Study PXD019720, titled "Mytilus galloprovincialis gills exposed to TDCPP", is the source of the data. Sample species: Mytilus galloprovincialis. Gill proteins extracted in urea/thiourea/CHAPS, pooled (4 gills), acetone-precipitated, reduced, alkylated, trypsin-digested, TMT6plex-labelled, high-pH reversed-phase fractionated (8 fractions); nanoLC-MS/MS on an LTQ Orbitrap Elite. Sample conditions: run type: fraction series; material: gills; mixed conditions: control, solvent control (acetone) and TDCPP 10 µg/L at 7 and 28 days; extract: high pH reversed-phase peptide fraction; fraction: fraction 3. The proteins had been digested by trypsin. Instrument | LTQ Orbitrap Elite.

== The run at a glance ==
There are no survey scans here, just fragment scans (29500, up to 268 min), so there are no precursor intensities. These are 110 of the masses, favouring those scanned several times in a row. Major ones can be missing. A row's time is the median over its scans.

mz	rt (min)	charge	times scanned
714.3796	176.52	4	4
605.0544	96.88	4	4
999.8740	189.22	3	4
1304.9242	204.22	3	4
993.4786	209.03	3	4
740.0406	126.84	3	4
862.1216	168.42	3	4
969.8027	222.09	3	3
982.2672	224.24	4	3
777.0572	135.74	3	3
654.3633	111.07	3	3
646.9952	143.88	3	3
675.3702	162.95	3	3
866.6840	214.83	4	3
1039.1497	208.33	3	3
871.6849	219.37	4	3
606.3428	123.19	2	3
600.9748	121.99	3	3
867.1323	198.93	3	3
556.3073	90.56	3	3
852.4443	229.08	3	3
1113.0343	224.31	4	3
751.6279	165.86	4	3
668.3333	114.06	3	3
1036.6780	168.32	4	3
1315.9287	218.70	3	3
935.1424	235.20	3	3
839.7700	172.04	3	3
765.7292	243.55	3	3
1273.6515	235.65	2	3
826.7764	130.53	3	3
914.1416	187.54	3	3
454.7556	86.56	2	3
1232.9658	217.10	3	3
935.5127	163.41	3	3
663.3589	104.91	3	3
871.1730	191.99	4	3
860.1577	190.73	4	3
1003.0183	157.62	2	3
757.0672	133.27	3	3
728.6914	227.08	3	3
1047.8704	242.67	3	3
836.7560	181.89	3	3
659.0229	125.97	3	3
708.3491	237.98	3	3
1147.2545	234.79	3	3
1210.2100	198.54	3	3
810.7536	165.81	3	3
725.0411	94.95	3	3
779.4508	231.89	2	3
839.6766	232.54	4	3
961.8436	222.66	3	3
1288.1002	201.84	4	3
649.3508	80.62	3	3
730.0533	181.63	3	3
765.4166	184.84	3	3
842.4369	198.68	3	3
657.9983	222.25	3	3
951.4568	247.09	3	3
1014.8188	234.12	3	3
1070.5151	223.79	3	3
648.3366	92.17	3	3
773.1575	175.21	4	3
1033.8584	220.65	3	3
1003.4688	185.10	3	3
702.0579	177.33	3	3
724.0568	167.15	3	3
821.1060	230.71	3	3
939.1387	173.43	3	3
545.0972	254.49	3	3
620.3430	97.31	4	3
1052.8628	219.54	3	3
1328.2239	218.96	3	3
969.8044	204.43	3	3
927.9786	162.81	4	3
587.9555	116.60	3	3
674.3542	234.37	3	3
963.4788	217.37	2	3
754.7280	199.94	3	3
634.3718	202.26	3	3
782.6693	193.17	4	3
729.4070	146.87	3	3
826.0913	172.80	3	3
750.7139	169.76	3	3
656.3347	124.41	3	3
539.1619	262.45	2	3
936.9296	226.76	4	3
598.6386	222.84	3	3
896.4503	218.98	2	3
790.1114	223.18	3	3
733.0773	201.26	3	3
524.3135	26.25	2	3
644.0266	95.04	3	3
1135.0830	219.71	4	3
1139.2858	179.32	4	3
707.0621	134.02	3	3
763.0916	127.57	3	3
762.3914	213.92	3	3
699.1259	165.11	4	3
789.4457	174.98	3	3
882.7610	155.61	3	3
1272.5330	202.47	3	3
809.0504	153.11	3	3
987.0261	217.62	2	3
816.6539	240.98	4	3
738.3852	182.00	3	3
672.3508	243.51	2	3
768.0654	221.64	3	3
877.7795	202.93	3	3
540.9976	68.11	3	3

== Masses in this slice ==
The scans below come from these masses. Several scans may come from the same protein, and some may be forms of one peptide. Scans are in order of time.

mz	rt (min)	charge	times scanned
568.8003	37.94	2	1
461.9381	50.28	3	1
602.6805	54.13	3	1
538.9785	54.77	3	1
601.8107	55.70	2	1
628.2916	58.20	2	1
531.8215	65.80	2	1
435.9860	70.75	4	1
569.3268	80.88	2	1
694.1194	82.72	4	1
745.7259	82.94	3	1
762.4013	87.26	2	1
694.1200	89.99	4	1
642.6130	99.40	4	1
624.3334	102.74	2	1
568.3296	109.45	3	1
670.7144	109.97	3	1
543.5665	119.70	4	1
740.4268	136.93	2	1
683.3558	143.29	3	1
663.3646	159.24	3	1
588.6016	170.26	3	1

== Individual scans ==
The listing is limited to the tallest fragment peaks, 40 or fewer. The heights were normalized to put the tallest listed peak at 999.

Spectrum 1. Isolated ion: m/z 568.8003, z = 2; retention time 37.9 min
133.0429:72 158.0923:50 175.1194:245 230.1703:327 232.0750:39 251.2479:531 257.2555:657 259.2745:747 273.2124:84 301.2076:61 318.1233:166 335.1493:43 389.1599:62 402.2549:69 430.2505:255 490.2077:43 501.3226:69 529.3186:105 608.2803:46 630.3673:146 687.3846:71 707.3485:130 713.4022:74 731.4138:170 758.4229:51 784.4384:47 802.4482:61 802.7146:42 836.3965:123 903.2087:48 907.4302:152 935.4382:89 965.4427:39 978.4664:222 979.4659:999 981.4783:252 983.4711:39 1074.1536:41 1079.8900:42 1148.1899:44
Sequences that fit: {"[TMT6plex]-AEVTTAC[Carbamidomethyl]R": "99%"}
Protein: Sulfhydryl light chain (MGAL_10B003648, A0A8B6FBT9)
Assignments: 230.17 = tag ion | 430.25 = b2 | 175.12 = y1 | 731.41 = b5 | 318.12 = y2-NH3 | 630.37 = b4 | 707.35 = y6 | 836.40 = y7 | 529.32 = b3 | 273.21 = a1 | 713.40 = b5-H2O | 133.04 = imm. C(cam) | 402.25 = a2 | 501.32 = a3 | 389.16 = y3-NH3 | 301.21 = b1 | 802.45 = b6 | 158.09 = y1-NH3 | 784.44 = b6-H2O | 608.28 = y5 | 490.21 = y4-NH3 | 335.15 = y2

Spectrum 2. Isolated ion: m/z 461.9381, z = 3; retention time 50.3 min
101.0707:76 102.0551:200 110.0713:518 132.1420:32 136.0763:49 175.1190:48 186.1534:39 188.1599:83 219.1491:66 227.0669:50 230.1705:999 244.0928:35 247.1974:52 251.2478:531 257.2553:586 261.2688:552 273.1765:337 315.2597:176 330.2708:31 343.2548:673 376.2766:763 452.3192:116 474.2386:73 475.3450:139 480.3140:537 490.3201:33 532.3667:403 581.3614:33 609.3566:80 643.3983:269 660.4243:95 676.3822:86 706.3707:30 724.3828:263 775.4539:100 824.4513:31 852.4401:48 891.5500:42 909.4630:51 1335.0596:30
Sequences that fit: {"[TMT6plex]-LHEDQGVK[TMT6plex]": "99%"}
Protein: Rieske domain-containing protein (MGAL_10B086507, A0A8B6CDT6)
Assignments: 230.17 = tag ion | 376.28 = y1 | 343.25 = b1 | 480.31 = b2 | 110.07 = imm. H | 532.37 = y3 | 643.40 = y4-NH3 | 724.38 = b4 | 102.06 = imm. E | 315.26 = a1 | 475.35 = y2 | 452.32 = a2 | 775.45 = y5 | 660.42 = y4 | 609.36 = b3 | 101.07 = imm. Q | 909.46 = b6 | 852.44 = b5 | 244.09 = internal-DQ | 581.36 = a3 | 824.45 = a5 | 706.37 = b4-H2O

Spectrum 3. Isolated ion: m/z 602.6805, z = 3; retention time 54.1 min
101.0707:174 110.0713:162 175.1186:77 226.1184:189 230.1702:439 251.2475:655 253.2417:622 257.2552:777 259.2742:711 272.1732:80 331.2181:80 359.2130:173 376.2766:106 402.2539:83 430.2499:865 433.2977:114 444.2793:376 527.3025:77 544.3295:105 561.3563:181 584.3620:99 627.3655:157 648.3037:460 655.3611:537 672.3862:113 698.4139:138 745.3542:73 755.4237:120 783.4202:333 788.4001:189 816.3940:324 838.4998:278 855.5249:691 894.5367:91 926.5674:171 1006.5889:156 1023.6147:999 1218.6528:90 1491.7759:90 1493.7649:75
Sequences that fit: {"[TMT6plex]-EAPQQPAPEK[TMT6plex]PR": "99%"}
Protein: Splicing factor 3A subunit 2 (MGAL_10B035248, A0A8B6GM73)
Assignments: 1023.61 = y7 | 430.25 = b2 | 855.52 = y5 | 655.36 = b4 | 230.17 = tag ion | 783.42 = b5 | 838.50 = y5-NH3 | 226.12 = internal-PQ | 101.07 = imm. Q | 359.21 = b1 | 926.57 = y6 | 627.37 = a4 | 1006.59 = y7-NH3 | 755.42 = a5 | 584.36 = internal-PEK[TMT6plex] | 402.25 = a2 | 272.17 = y2 | 331.22 = a1 | 175.12 = y1 | 527.30 = b3

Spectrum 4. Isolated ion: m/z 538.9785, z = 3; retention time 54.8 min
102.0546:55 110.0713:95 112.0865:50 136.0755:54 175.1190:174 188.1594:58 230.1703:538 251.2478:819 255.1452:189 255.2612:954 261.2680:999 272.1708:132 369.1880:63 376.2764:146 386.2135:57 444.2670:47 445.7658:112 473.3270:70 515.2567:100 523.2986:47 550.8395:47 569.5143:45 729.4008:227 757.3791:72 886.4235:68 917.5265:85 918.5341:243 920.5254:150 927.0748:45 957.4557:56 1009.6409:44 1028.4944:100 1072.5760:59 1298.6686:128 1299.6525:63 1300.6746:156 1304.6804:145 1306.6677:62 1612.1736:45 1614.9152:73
Sequences that fit: {"[TMT6plex]-K[TMT6plex]AAELEENPR": "99%"}
Protein: pyridoxal 5'-phosphate synthase (MGAL_10B043536, A0A8B6EXR5)
Assignments: 230.17 = tag ion | 255.15 = y2-NH3 | 175.12 = y1 | 272.17 = y2 | 515.26 = y4 | 1028.49 = y9 | 1614.92 = precursor | 757.38 = y6 | 886.42 = y7 | 369.19 = y3-NH3 | 386.21 = y3 | 957.46 = y8 | 102.05 = imm. E | 112.09 = imm. R-NH3 | 550.84 = b6 2+

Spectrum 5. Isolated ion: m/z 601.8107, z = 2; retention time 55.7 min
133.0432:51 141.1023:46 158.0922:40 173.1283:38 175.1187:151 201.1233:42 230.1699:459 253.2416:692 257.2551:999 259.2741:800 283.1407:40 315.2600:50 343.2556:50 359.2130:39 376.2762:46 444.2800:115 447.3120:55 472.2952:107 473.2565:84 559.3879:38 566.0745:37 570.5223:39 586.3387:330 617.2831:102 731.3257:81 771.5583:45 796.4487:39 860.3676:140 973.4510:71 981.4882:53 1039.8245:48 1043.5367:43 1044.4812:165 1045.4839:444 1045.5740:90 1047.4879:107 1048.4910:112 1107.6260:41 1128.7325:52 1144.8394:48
Sequences that fit: {"[TMT6plex]-IENPANC[Carbamidomethyl]R": "98%"}
Protein: Protein kinase domain-containing protein (MGAL_10B041998, A0A8B6DPF9)
Assignments: 230.17 = tag ion | 586.34 = b3 | 175.12 = y1 | 860.37 = y7 | 472.30 = b2 | 617.28 = y5 | 731.33 = y6 | 133.04 = imm. C(cam) | 343.26 = b1 | 315.26 = a1 | 158.09 = y1-NH3

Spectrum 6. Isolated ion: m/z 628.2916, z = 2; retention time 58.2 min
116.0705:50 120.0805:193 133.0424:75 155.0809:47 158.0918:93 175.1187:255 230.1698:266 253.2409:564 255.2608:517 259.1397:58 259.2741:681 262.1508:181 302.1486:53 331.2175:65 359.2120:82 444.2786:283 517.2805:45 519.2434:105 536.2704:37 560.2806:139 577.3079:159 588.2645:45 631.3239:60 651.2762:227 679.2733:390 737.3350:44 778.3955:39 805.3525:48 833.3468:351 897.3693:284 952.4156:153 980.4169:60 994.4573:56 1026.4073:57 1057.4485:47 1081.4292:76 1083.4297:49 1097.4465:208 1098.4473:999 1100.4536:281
Sequences that fit: {"[TMT6plex]-EC[Carbamidomethyl]C[Carbamidomethyl]PGFTR": "99%"}
Protein: Transforming growth factor-beta-induced protein (MGAL_10B071309, A0A8B6C1U1)
Assignments: 679.27 = b3 | 833.35 = b5 | 897.37 = y7 | 230.17 = tag ion | 175.12 = y1 | 651.28 = a3 | 120.08 = imm. F | 577.31 = y5 | 952.42 = a6 | 560.28 = y5-NH3 | 519.24 = b2 | 158.09 = y1-NH3 | 359.21 = b1 | 133.04 = imm. C(cam) | 331.22 = a1 | 980.42 = b6 | 259.14 = y2-NH3 | 302.15 = internal-PGF | 805.35 = a5 | 737.34 = y6

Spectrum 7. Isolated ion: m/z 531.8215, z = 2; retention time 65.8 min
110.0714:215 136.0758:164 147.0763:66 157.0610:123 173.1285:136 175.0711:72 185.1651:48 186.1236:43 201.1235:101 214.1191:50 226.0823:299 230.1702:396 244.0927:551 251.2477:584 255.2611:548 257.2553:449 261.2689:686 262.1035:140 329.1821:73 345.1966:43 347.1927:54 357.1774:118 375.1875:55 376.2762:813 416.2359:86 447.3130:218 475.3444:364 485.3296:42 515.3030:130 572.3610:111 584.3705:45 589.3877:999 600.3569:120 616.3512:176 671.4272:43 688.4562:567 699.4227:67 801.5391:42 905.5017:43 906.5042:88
Sequences that fit: {"SSSLVNVK[TMT6plex]": "99%"}
Protein: C-type lectin domain-containing protein (MGAL_10B070121, A0A8B6HL76)
Assignments: 589.39 = y3 | 376.28 = y1 | 688.46 = y4 | 244.09 = b3-H2O | 230.17 = tag ion | 475.34 = y2 | 262.10 = b3 | 173.13 = internal-SL-CO | 157.06 = b2-H2O | 357.18 = b4-H2O | 572.36 = y3-NH3 | 201.12 = internal-SL | 175.07 = b2 | 147.08 = a2 | 375.19 = b4 | 347.19 = a4 | 214.12 = internal-VN | 186.12 = internal-VN-CO | 671.43 = y4-NH3 | 801.54 = y5

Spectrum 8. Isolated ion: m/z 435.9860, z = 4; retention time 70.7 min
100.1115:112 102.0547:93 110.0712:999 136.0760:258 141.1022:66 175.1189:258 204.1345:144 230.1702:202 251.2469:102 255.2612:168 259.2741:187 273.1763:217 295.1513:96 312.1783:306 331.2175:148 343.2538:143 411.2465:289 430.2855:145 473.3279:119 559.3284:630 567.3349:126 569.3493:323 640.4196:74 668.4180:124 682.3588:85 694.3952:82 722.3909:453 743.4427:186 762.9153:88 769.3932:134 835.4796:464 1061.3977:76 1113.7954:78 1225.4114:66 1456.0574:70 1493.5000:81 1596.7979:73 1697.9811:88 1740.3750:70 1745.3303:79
Sequences that fit: {"[TMT6plex]-TVEYLHSN[Deamidated]GVVHR": "90%"}
Protein: Ribosomal protein S6 kinase (MGAL_10B027742, A0A8B6C8G8)
Assignments: 110.07 = imm. H | 559.33 = b3 | 835.48 = b5 | 722.39 = b4 | 312.18 = y2 | 411.25 = y3 | 136.08 = imm. Y | 175.12 = y1 | 230.17 = tag ion | 331.22 = b1 | 430.29 = b2 | 769.39 = y7 | 567.33 = y5 | 295.15 = y2-NH3 | 102.05 = imm. E | 682.36 = y6 | 694.40 = a4

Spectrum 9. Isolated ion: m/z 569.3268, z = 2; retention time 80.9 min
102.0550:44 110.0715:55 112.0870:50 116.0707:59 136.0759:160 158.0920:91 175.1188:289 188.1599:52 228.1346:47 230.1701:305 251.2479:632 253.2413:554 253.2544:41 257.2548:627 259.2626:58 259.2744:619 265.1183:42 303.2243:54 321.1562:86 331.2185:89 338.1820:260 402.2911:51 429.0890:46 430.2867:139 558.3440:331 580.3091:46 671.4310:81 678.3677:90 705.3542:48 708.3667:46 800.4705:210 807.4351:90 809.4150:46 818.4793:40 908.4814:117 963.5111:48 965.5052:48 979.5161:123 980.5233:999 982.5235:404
Sequences that fit: {"[TMT6plex]-TVQIEYR": "99%"}
Protein: GMP reductase (MGAL_10B091823, A0A8B6FDS0)
Assignments: 558.34 = b3 | 230.17 = tag ion | 175.12 = y1 | 338.18 = y2 | 800.47 = b5 | 136.08 = imm. Y | 430.29 = b2 | 158.09 = y1-NH3 | 807.44 = y6 | 331.22 = b1 | 321.16 = y2-NH3 | 671.43 = b4 | 303.22 = a1 | 402.29 = a2 | 112.09 = imm. R-NH3 | 708.37 = y5 | 580.31 = y4 | 102.06 = imm. E

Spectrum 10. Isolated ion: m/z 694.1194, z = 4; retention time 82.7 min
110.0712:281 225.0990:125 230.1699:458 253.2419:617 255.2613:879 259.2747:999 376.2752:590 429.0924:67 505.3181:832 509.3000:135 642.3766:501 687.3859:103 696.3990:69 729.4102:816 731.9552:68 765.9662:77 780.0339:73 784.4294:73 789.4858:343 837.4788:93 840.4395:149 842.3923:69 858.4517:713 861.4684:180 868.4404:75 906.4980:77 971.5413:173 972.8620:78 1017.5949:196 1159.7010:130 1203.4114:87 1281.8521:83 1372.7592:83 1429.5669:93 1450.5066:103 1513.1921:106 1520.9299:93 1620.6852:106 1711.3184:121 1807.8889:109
Sequences that fit: {"[TMT6plex]-K[TMT6plex]SDIN[Deamidated]GIADNNSNLESHEK[TMT6plex]": "90%"}
Protein: Rieske domain-containing protein (MGAL_10B086507, A0A8B6CDT6)
Assignments: 505.32 = y2 | 729.41 = y4 | 858.45 = y5 | 376.28 = y1 | 642.38 = y3 | 230.17 = tag ion | 789.49 = b3 | 110.07 = imm. H | 1017.59 = b5 | 971.54 = y6 | 840.44 = y5-H2O | 509.30 = b5 2+ | 225.10 = internal-SH | 687.39 = b9 2+

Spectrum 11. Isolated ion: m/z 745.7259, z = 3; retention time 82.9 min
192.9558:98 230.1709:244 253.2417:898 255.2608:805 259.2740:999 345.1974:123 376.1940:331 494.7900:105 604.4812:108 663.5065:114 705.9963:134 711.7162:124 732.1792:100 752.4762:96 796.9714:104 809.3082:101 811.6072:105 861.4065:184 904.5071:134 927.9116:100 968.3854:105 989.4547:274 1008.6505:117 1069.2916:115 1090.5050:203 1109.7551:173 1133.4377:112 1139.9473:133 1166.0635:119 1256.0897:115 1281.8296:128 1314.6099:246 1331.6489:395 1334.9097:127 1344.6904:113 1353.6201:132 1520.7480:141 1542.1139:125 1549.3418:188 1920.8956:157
Sequences that fit: {"[TMT6plex]-DSK[TMT6plex]DQITQLQEDNSR": "90%"}
Protein: Pre-mRNA-splicing regulator WTAP (MGAL_10B071733, A0A8B6BUD6)
Assignments: 1331.65 = y11 | 376.19 = y3 | 989.45 = y8 | 1314.61 = y11-NH3 | 230.17 = tag ion | 1090.51 = y9 | 861.41 = y7 | 904.51 = b4 | 345.20 = b1

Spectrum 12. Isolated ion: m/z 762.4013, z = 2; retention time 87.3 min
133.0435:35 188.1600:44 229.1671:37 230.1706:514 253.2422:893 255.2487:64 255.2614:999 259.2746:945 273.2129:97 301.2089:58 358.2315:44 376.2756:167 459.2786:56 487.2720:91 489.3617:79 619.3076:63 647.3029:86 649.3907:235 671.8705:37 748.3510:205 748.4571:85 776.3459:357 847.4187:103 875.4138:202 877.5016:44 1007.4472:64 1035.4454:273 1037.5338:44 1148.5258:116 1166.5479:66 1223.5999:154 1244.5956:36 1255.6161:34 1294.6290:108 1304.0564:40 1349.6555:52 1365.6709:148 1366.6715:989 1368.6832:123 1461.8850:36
Sequences that fit: {"[TMT6plex]-AGEC[Carbamidomethyl]EVC[Carbamidomethyl]IK[TMT6plex]": "99%"}
Protein: Mesencephalic astrocyte-derived neurotrophic factor homolog (MGAL_10B080209, A0A8B6DAP3)
Assignments: 230.17 = tag ion | 776.35 = b5 | 1035.45 = b7 | 649.39 = y3 | 748.35 = a5 | 875.41 = b6 | 376.28 = y1 | 1223.60 = y8 | 1148.53 = b8 | 847.42 = a6 | 273.21 = a1 | 487.27 = b3 | 647.30 = b4 | 748.46 = y4 | 489.36 = y2 | 1007.45 = a7 | 619.31 = a4 | 301.21 = b1 | 459.28 = a3 | 358.23 = b2 | 877.50 = y5 | 1037.53 = y6 | 133.04 = imm. C(cam)

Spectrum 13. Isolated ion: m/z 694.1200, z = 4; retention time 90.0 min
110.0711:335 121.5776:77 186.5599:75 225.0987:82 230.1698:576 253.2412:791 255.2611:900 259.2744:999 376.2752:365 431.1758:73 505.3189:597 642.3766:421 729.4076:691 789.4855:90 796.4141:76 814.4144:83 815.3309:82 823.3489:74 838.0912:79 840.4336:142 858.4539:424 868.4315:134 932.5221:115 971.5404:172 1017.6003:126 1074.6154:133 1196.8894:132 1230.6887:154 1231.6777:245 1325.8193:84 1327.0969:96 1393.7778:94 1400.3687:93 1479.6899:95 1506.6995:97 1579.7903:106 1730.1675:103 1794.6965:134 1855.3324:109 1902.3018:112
The same precursor as scan 10, but 7 min later. Recurring here: that scan's b3, b5, y1, y2, y3, y4, y5 and y6.
Sequences that fit: {"[TMT6plex]-K[TMT6plex]SDIN[Deamidated]GIADNNSNLESHEK[TMT6plex]": "98%"}
Protein: Rieske domain-containing protein (MGAL_10B086507, A0A8B6CDT6)
Assignments: 729.41 = y4 | 505.32 = y2 | 230.17 = tag ion | 858.45 = y5 | 642.38 = y3 | 376.28 = y1 | 110.07 = imm. H | 971.54 = y6 | 840.43 = y5-H2O | 1074.62 = b6 | 1017.60 = b5 | 789.49 = b3 | 431.18 = internal-SDIN[Deamidated]

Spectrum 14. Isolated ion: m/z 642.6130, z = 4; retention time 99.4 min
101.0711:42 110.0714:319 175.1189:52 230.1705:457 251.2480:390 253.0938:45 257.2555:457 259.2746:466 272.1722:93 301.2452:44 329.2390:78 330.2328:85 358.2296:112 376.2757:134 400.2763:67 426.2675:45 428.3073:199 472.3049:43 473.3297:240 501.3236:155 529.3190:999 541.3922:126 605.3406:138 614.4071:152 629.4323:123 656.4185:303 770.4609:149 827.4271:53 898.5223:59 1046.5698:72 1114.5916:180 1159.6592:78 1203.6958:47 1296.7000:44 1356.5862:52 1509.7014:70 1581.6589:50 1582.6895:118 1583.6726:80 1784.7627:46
Sequences that fit: {"[TMT6plex]-VVLDNQTDHLDEEK[TMT6plex]PK[TMT6plex]": "99%"}
Protein: AP-3 complex subunit delta (MGAL_10B013723, A0A8B6GT04)
Assignments: 230.17 = tag ion | 110.07 = imm. H | 656.42 = b4 | 473.33 = y2 | 428.31 = b2 | 1114.59 = b8 | 770.46 = b5 | 376.28 = y1 | 541.39 = b3 | 329.24 = b1 | 898.52 = b6 | 1203.70 = y6 | 301.25 = a1 | 101.07 = imm. Q

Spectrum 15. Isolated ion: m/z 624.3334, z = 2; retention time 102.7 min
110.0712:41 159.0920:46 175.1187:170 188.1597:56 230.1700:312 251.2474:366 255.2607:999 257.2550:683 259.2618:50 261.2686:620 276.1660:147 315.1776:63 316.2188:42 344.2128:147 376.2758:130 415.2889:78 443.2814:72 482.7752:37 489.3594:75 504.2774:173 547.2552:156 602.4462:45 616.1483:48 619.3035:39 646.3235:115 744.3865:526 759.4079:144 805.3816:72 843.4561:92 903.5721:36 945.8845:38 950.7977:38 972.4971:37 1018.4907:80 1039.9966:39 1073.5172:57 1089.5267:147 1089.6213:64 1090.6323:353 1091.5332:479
Sequences that fit: {"[TMT6plex]-NVWDVETR": "99%"}
Protein: Galectin (AM593_04087, A0A3L5TSU7)
Assignments: 744.39 = b4 | 230.17 = tag ion | 504.28 = y4 | 175.12 = y1 | 276.17 = y2 | 344.21 = b1 | 843.46 = b5 | 415.29 = a2 | 443.28 = b2 | 805.38 = y6 | 159.09 = imm. W | 316.22 = a1 | 619.30 = y5 | 972.50 = b6

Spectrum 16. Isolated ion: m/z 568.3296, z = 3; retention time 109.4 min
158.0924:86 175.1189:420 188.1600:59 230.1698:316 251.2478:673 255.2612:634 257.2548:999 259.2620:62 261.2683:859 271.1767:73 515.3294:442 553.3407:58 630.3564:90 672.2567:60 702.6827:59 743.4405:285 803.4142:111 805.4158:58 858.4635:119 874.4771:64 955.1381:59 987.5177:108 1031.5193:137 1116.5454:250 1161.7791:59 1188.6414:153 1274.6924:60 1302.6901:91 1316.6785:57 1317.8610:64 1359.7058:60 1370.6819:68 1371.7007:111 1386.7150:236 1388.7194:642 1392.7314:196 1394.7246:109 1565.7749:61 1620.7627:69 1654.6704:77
Sequences that fit: {"[TMT6plex]-K[TMT6plex]EEDIDNILR": "99%"}
Protein: SEC14-like protein 2 (MGAL_10B039695, A0A8B6CWH3)
Assignments: 515.33 = y4 | 175.12 = y1 | 230.17 = tag ion | 743.44 = y6 | 1116.55 = y9 | 1188.64 = b6 | 858.46 = y7 | 987.52 = y8 | 1302.69 = b7 | 630.36 = y5 | 158.09 = y1-NH3 | 271.18 = y2-NH3 | 1274.69 = a7

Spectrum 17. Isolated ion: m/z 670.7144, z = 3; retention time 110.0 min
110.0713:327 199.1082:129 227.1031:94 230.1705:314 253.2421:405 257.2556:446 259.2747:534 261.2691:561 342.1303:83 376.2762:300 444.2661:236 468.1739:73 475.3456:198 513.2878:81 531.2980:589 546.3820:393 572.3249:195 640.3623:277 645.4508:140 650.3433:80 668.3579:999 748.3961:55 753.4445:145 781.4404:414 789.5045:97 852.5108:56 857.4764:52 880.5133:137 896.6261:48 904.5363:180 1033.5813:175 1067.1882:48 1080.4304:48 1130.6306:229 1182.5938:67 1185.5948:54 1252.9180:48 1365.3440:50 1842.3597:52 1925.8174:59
Sequences that fit: {"[TMT6plex]-VDSHLVPEDGSVAVK[TMT6plex]": "99%"}
Protein: SEC14-like protein 2 (MGAL_10B039695, A0A8B6CWH3)
Assignments: 668.36 = b4 | 531.30 = b3 | 781.44 = b5 | 546.38 = y3 | 110.07 = imm. H | 230.17 = tag ion | 376.28 = y1 | 640.36 = a4 | 444.27 = b2 | 1130.63 = y9 | 475.35 = y2 | 904.54 = y7 | 1033.58 = y8 | 753.44 = a5 | 645.45 = y4 | 880.51 = b6 | 199.11 = internal-PE-CO | 789.50 = y6 | 227.10 = internal-PE | 342.13 = internal-PED | 513.29 = b3-H2O | 650.34 = b4-H2O | 852.51 = a6

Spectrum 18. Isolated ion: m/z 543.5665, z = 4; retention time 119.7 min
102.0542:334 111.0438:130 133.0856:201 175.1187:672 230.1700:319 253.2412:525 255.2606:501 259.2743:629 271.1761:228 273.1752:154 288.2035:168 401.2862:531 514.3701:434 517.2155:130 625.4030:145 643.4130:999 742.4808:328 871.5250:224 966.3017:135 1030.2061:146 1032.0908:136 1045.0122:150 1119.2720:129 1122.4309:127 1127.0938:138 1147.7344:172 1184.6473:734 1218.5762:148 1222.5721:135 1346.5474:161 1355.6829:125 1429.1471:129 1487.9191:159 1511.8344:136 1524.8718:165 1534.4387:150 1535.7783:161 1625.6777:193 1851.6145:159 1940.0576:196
Sequences that fit: {"[TMT6plex]-EK[TMT6plex]RDPSEEVEILLR": "99%"}
Protein: Ribosomal protein S6 kinase (MGAL_10B027742, A0A8B6C8G8)
Assignments: 643.41 = y5 | 1184.65 = y10 | 175.12 = y1 | 401.29 = y3 | 514.37 = y4 | 102.05 = imm. E | 742.48 = y6 | 230.17 = tag ion | 271.18 = y2-NH3 | 871.53 = y7 | 288.20 = y2 | 625.40 = y5-H2O

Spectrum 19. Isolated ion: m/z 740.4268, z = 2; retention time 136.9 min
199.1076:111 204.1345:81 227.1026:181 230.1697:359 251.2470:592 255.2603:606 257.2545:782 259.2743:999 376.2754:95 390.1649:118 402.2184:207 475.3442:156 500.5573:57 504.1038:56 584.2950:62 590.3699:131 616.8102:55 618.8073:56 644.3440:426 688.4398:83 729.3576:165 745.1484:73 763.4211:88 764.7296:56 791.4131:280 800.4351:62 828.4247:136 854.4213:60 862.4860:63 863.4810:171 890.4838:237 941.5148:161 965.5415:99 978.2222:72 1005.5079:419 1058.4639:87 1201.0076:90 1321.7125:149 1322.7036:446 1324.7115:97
Sequences that fit: {"[TMT6plex]-GDIEFVDVK[TMT6plex]": "99%"}
Protein: Neuronal cell adhesion molecule (MGAL_10B030558, A0A8B6CI58)
Assignments: 644.34 = b4 | 1005.51 = b7 | 230.17 = tag ion | 791.41 = b5 | 890.48 = b6 | 402.22 = b2 | 475.34 = y2 | 590.37 = y3 | 965.54 = y6 | 376.28 = y1 | 763.42 = a5 | 862.49 = a6

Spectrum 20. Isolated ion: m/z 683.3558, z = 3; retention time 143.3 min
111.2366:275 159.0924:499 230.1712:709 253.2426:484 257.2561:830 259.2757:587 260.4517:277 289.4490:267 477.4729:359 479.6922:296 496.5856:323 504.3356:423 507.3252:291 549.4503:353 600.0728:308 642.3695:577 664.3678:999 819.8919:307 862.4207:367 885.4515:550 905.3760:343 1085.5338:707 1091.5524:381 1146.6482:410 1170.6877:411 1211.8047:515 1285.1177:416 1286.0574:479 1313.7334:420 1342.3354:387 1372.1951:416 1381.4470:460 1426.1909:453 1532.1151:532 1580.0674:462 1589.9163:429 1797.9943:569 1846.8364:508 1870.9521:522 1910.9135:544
Sequences that fit: {"[TMT6plex]-DPSLQDEALWC[Carbamidomethyl]QK[TMT6plex]": "90%"}
Protein: Chitin-binding type-4 domain-containing protein (MGAL_10B079766, A0A8B6HPZ3)
Assignments: 664.37 = y3 | 230.17 = tag ion | 1085.53 = b8 | 642.37 = b4 | 885.45 = b6 | 159.09 = imm. W | 504.34 = y2

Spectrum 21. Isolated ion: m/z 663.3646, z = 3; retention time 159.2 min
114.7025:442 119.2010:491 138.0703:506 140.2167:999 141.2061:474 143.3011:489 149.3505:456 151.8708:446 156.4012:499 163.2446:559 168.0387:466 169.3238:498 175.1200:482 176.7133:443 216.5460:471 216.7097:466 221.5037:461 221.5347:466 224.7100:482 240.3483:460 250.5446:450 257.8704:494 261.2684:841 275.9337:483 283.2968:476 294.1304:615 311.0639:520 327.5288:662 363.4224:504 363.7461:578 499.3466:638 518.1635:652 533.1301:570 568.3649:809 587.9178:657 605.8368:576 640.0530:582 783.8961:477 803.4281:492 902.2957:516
Sequences that fit: unassigned

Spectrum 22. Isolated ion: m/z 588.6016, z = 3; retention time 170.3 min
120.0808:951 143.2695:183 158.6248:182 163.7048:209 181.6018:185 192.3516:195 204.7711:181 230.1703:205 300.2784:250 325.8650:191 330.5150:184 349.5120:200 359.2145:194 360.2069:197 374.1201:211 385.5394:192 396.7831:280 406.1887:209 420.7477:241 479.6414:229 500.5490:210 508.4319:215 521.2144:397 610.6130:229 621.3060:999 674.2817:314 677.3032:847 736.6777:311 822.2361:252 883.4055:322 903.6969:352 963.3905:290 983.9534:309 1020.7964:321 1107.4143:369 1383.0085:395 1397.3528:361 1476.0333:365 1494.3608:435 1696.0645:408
Sequences that fit: {"[TMT6plex]-EFDFDGFGVDAC[Carbamidomethyl]R": "99%"}
Protein: non-specific serine/threonine protein kinase (MGAL_10B068449, A0A8B6CMY8)
Assignments: 621.31 = b3 | 120.08 = imm. F | 677.30 = y6 | 521.21 = y4 | 883.41 = b5 | 406.19 = y3 | 230.17 = tag ion | 359.21 = b1

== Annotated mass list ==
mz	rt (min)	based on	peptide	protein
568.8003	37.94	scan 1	[TMT6plex]-AEVTTAC[Carbamidomethyl]R	Sulfhydryl light chain (A0A8B6FBT9)
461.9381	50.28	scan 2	[TMT6plex]-LHEDQGVK[TMT6plex]	Rieske domain-containing protein (A0A8B6CDT6)
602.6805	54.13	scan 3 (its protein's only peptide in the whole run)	[TMT6plex]-EAPQQPAPEK[TMT6plex]PR	Splicing factor 3A subunit 2 (A0A8B6GM73) (rests on one peptide)
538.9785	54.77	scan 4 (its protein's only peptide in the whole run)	[TMT6plex]-K[TMT6plex]AAELEENPR	pyridoxal 5'-phosphate synthase (A0A8B6EXR5) (rests on one peptide)
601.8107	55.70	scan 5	[TMT6plex]-IENPANC[Carbamidomethyl]R	Protein kinase domain-containing protein (A0A8B6DPF9)
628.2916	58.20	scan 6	[TMT6plex]-EC[Carbamidomethyl]C[Carbamidomethyl]PGFTR	Transforming growth factor-beta-induced protein (A0A8B6C1U1)
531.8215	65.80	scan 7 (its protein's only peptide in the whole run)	SSSLVNVK[TMT6plex]	C-type lectin domain-containing protein (A0A8B6HL76) (rests on one peptide)
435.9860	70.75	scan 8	[TMT6plex]-TVEYLHSN[Deamidated]GVVHR	Ribosomal protein S6 kinase (A0A8B6C8G8)
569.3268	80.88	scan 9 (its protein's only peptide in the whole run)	[TMT6plex]-TVQIEYR	GMP reductase (A0A8B6FDS0) (rests on one peptide)
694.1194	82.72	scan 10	[TMT6plex]-K[TMT6plex]SDIN[Deamidated]GIADNNSNLESHEK[TMT6plex]	Rieske domain-containing protein (A0A8B6CDT6)
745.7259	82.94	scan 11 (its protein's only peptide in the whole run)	[TMT6plex]-DSK[TMT6plex]DQITQLQEDNSR	Pre-mRNA-splicing regulator WTAP (A0A8B6BUD6) (rests on one peptide)
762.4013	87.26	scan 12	[TMT6plex]-AGEC[Carbamidomethyl]EVC[Carbamidomethyl]IK[TMT6plex]	Mesencephalic astrocyte-derived neurotrophic factor homolog (A0A8B6DAP3)
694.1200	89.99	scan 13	[TMT6plex]-K[TMT6plex]SDIN[Deamidated]GIADNNSNLESHEK[TMT6plex]	Rieske domain-containing protein (A0A8B6CDT6)
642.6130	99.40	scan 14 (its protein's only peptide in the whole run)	[TMT6plex]-VVLDNQTDHLDEEK[TMT6plex]PK[TMT6plex]	AP-3 complex subunit delta (A0A8B6GT04) (rests on one peptide)
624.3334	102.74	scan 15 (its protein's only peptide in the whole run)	[TMT6plex]-NVWDVETR	Galectin (A0A3L5TSU7) (rests on one peptide)
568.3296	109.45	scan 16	[TMT6plex]-K[TMT6plex]EEDIDNILR	SEC14-like protein 2 (A0A8B6CWH3)
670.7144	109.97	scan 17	[TMT6plex]-VDSHLVPEDGSVAVK[TMT6plex]	SEC14-like protein 2 (A0A8B6CWH3)
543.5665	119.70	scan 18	[TMT6plex]-EK[TMT6plex]RDPSEEVEILLR	Ribosomal protein S6 kinase (A0A8B6C8G8)
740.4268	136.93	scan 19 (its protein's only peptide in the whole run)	[TMT6plex]-GDIEFVDVK[TMT6plex]	Neuronal cell adhesion molecule (A0A8B6CI58) (rests on one peptide)
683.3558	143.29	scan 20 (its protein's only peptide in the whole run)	[TMT6plex]-DPSLQDEALWC[Carbamidomethyl]QK[TMT6plex]	Chitin-binding type-4 domain-containing protein (A0A8B6HPZ3) (rests on one peptide)
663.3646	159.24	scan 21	unknown	-
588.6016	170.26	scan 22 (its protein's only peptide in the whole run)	[TMT6plex]-EFDFDGFGVDAC[Carbamidomethyl]R	non-specific serine/threonine protein kinase (A0A8B6CMY8) (rests on one peptide)

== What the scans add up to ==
- Scans 2, 10 and 13: 2 peptides of Rieske domain-containing protein (MGAL_10B086507, A0A8B6CDT6). These scans cover residues 74-92 and 706-713 of its 939 residues.
- Scans 8 and 18: 2 peptides of Ribosomal protein S6 kinase (MGAL_10B027742, A0A8B6C8G8). These scans cover residues 449-462 and 519-531 of its 732 residues.
- Scans 16 and 17: 2 peptides of SEC14-like protein 2 (MGAL_10B039695, A0A8B6CWH3). These scans cover residues 119-128 and 397-411 of its 488 residues.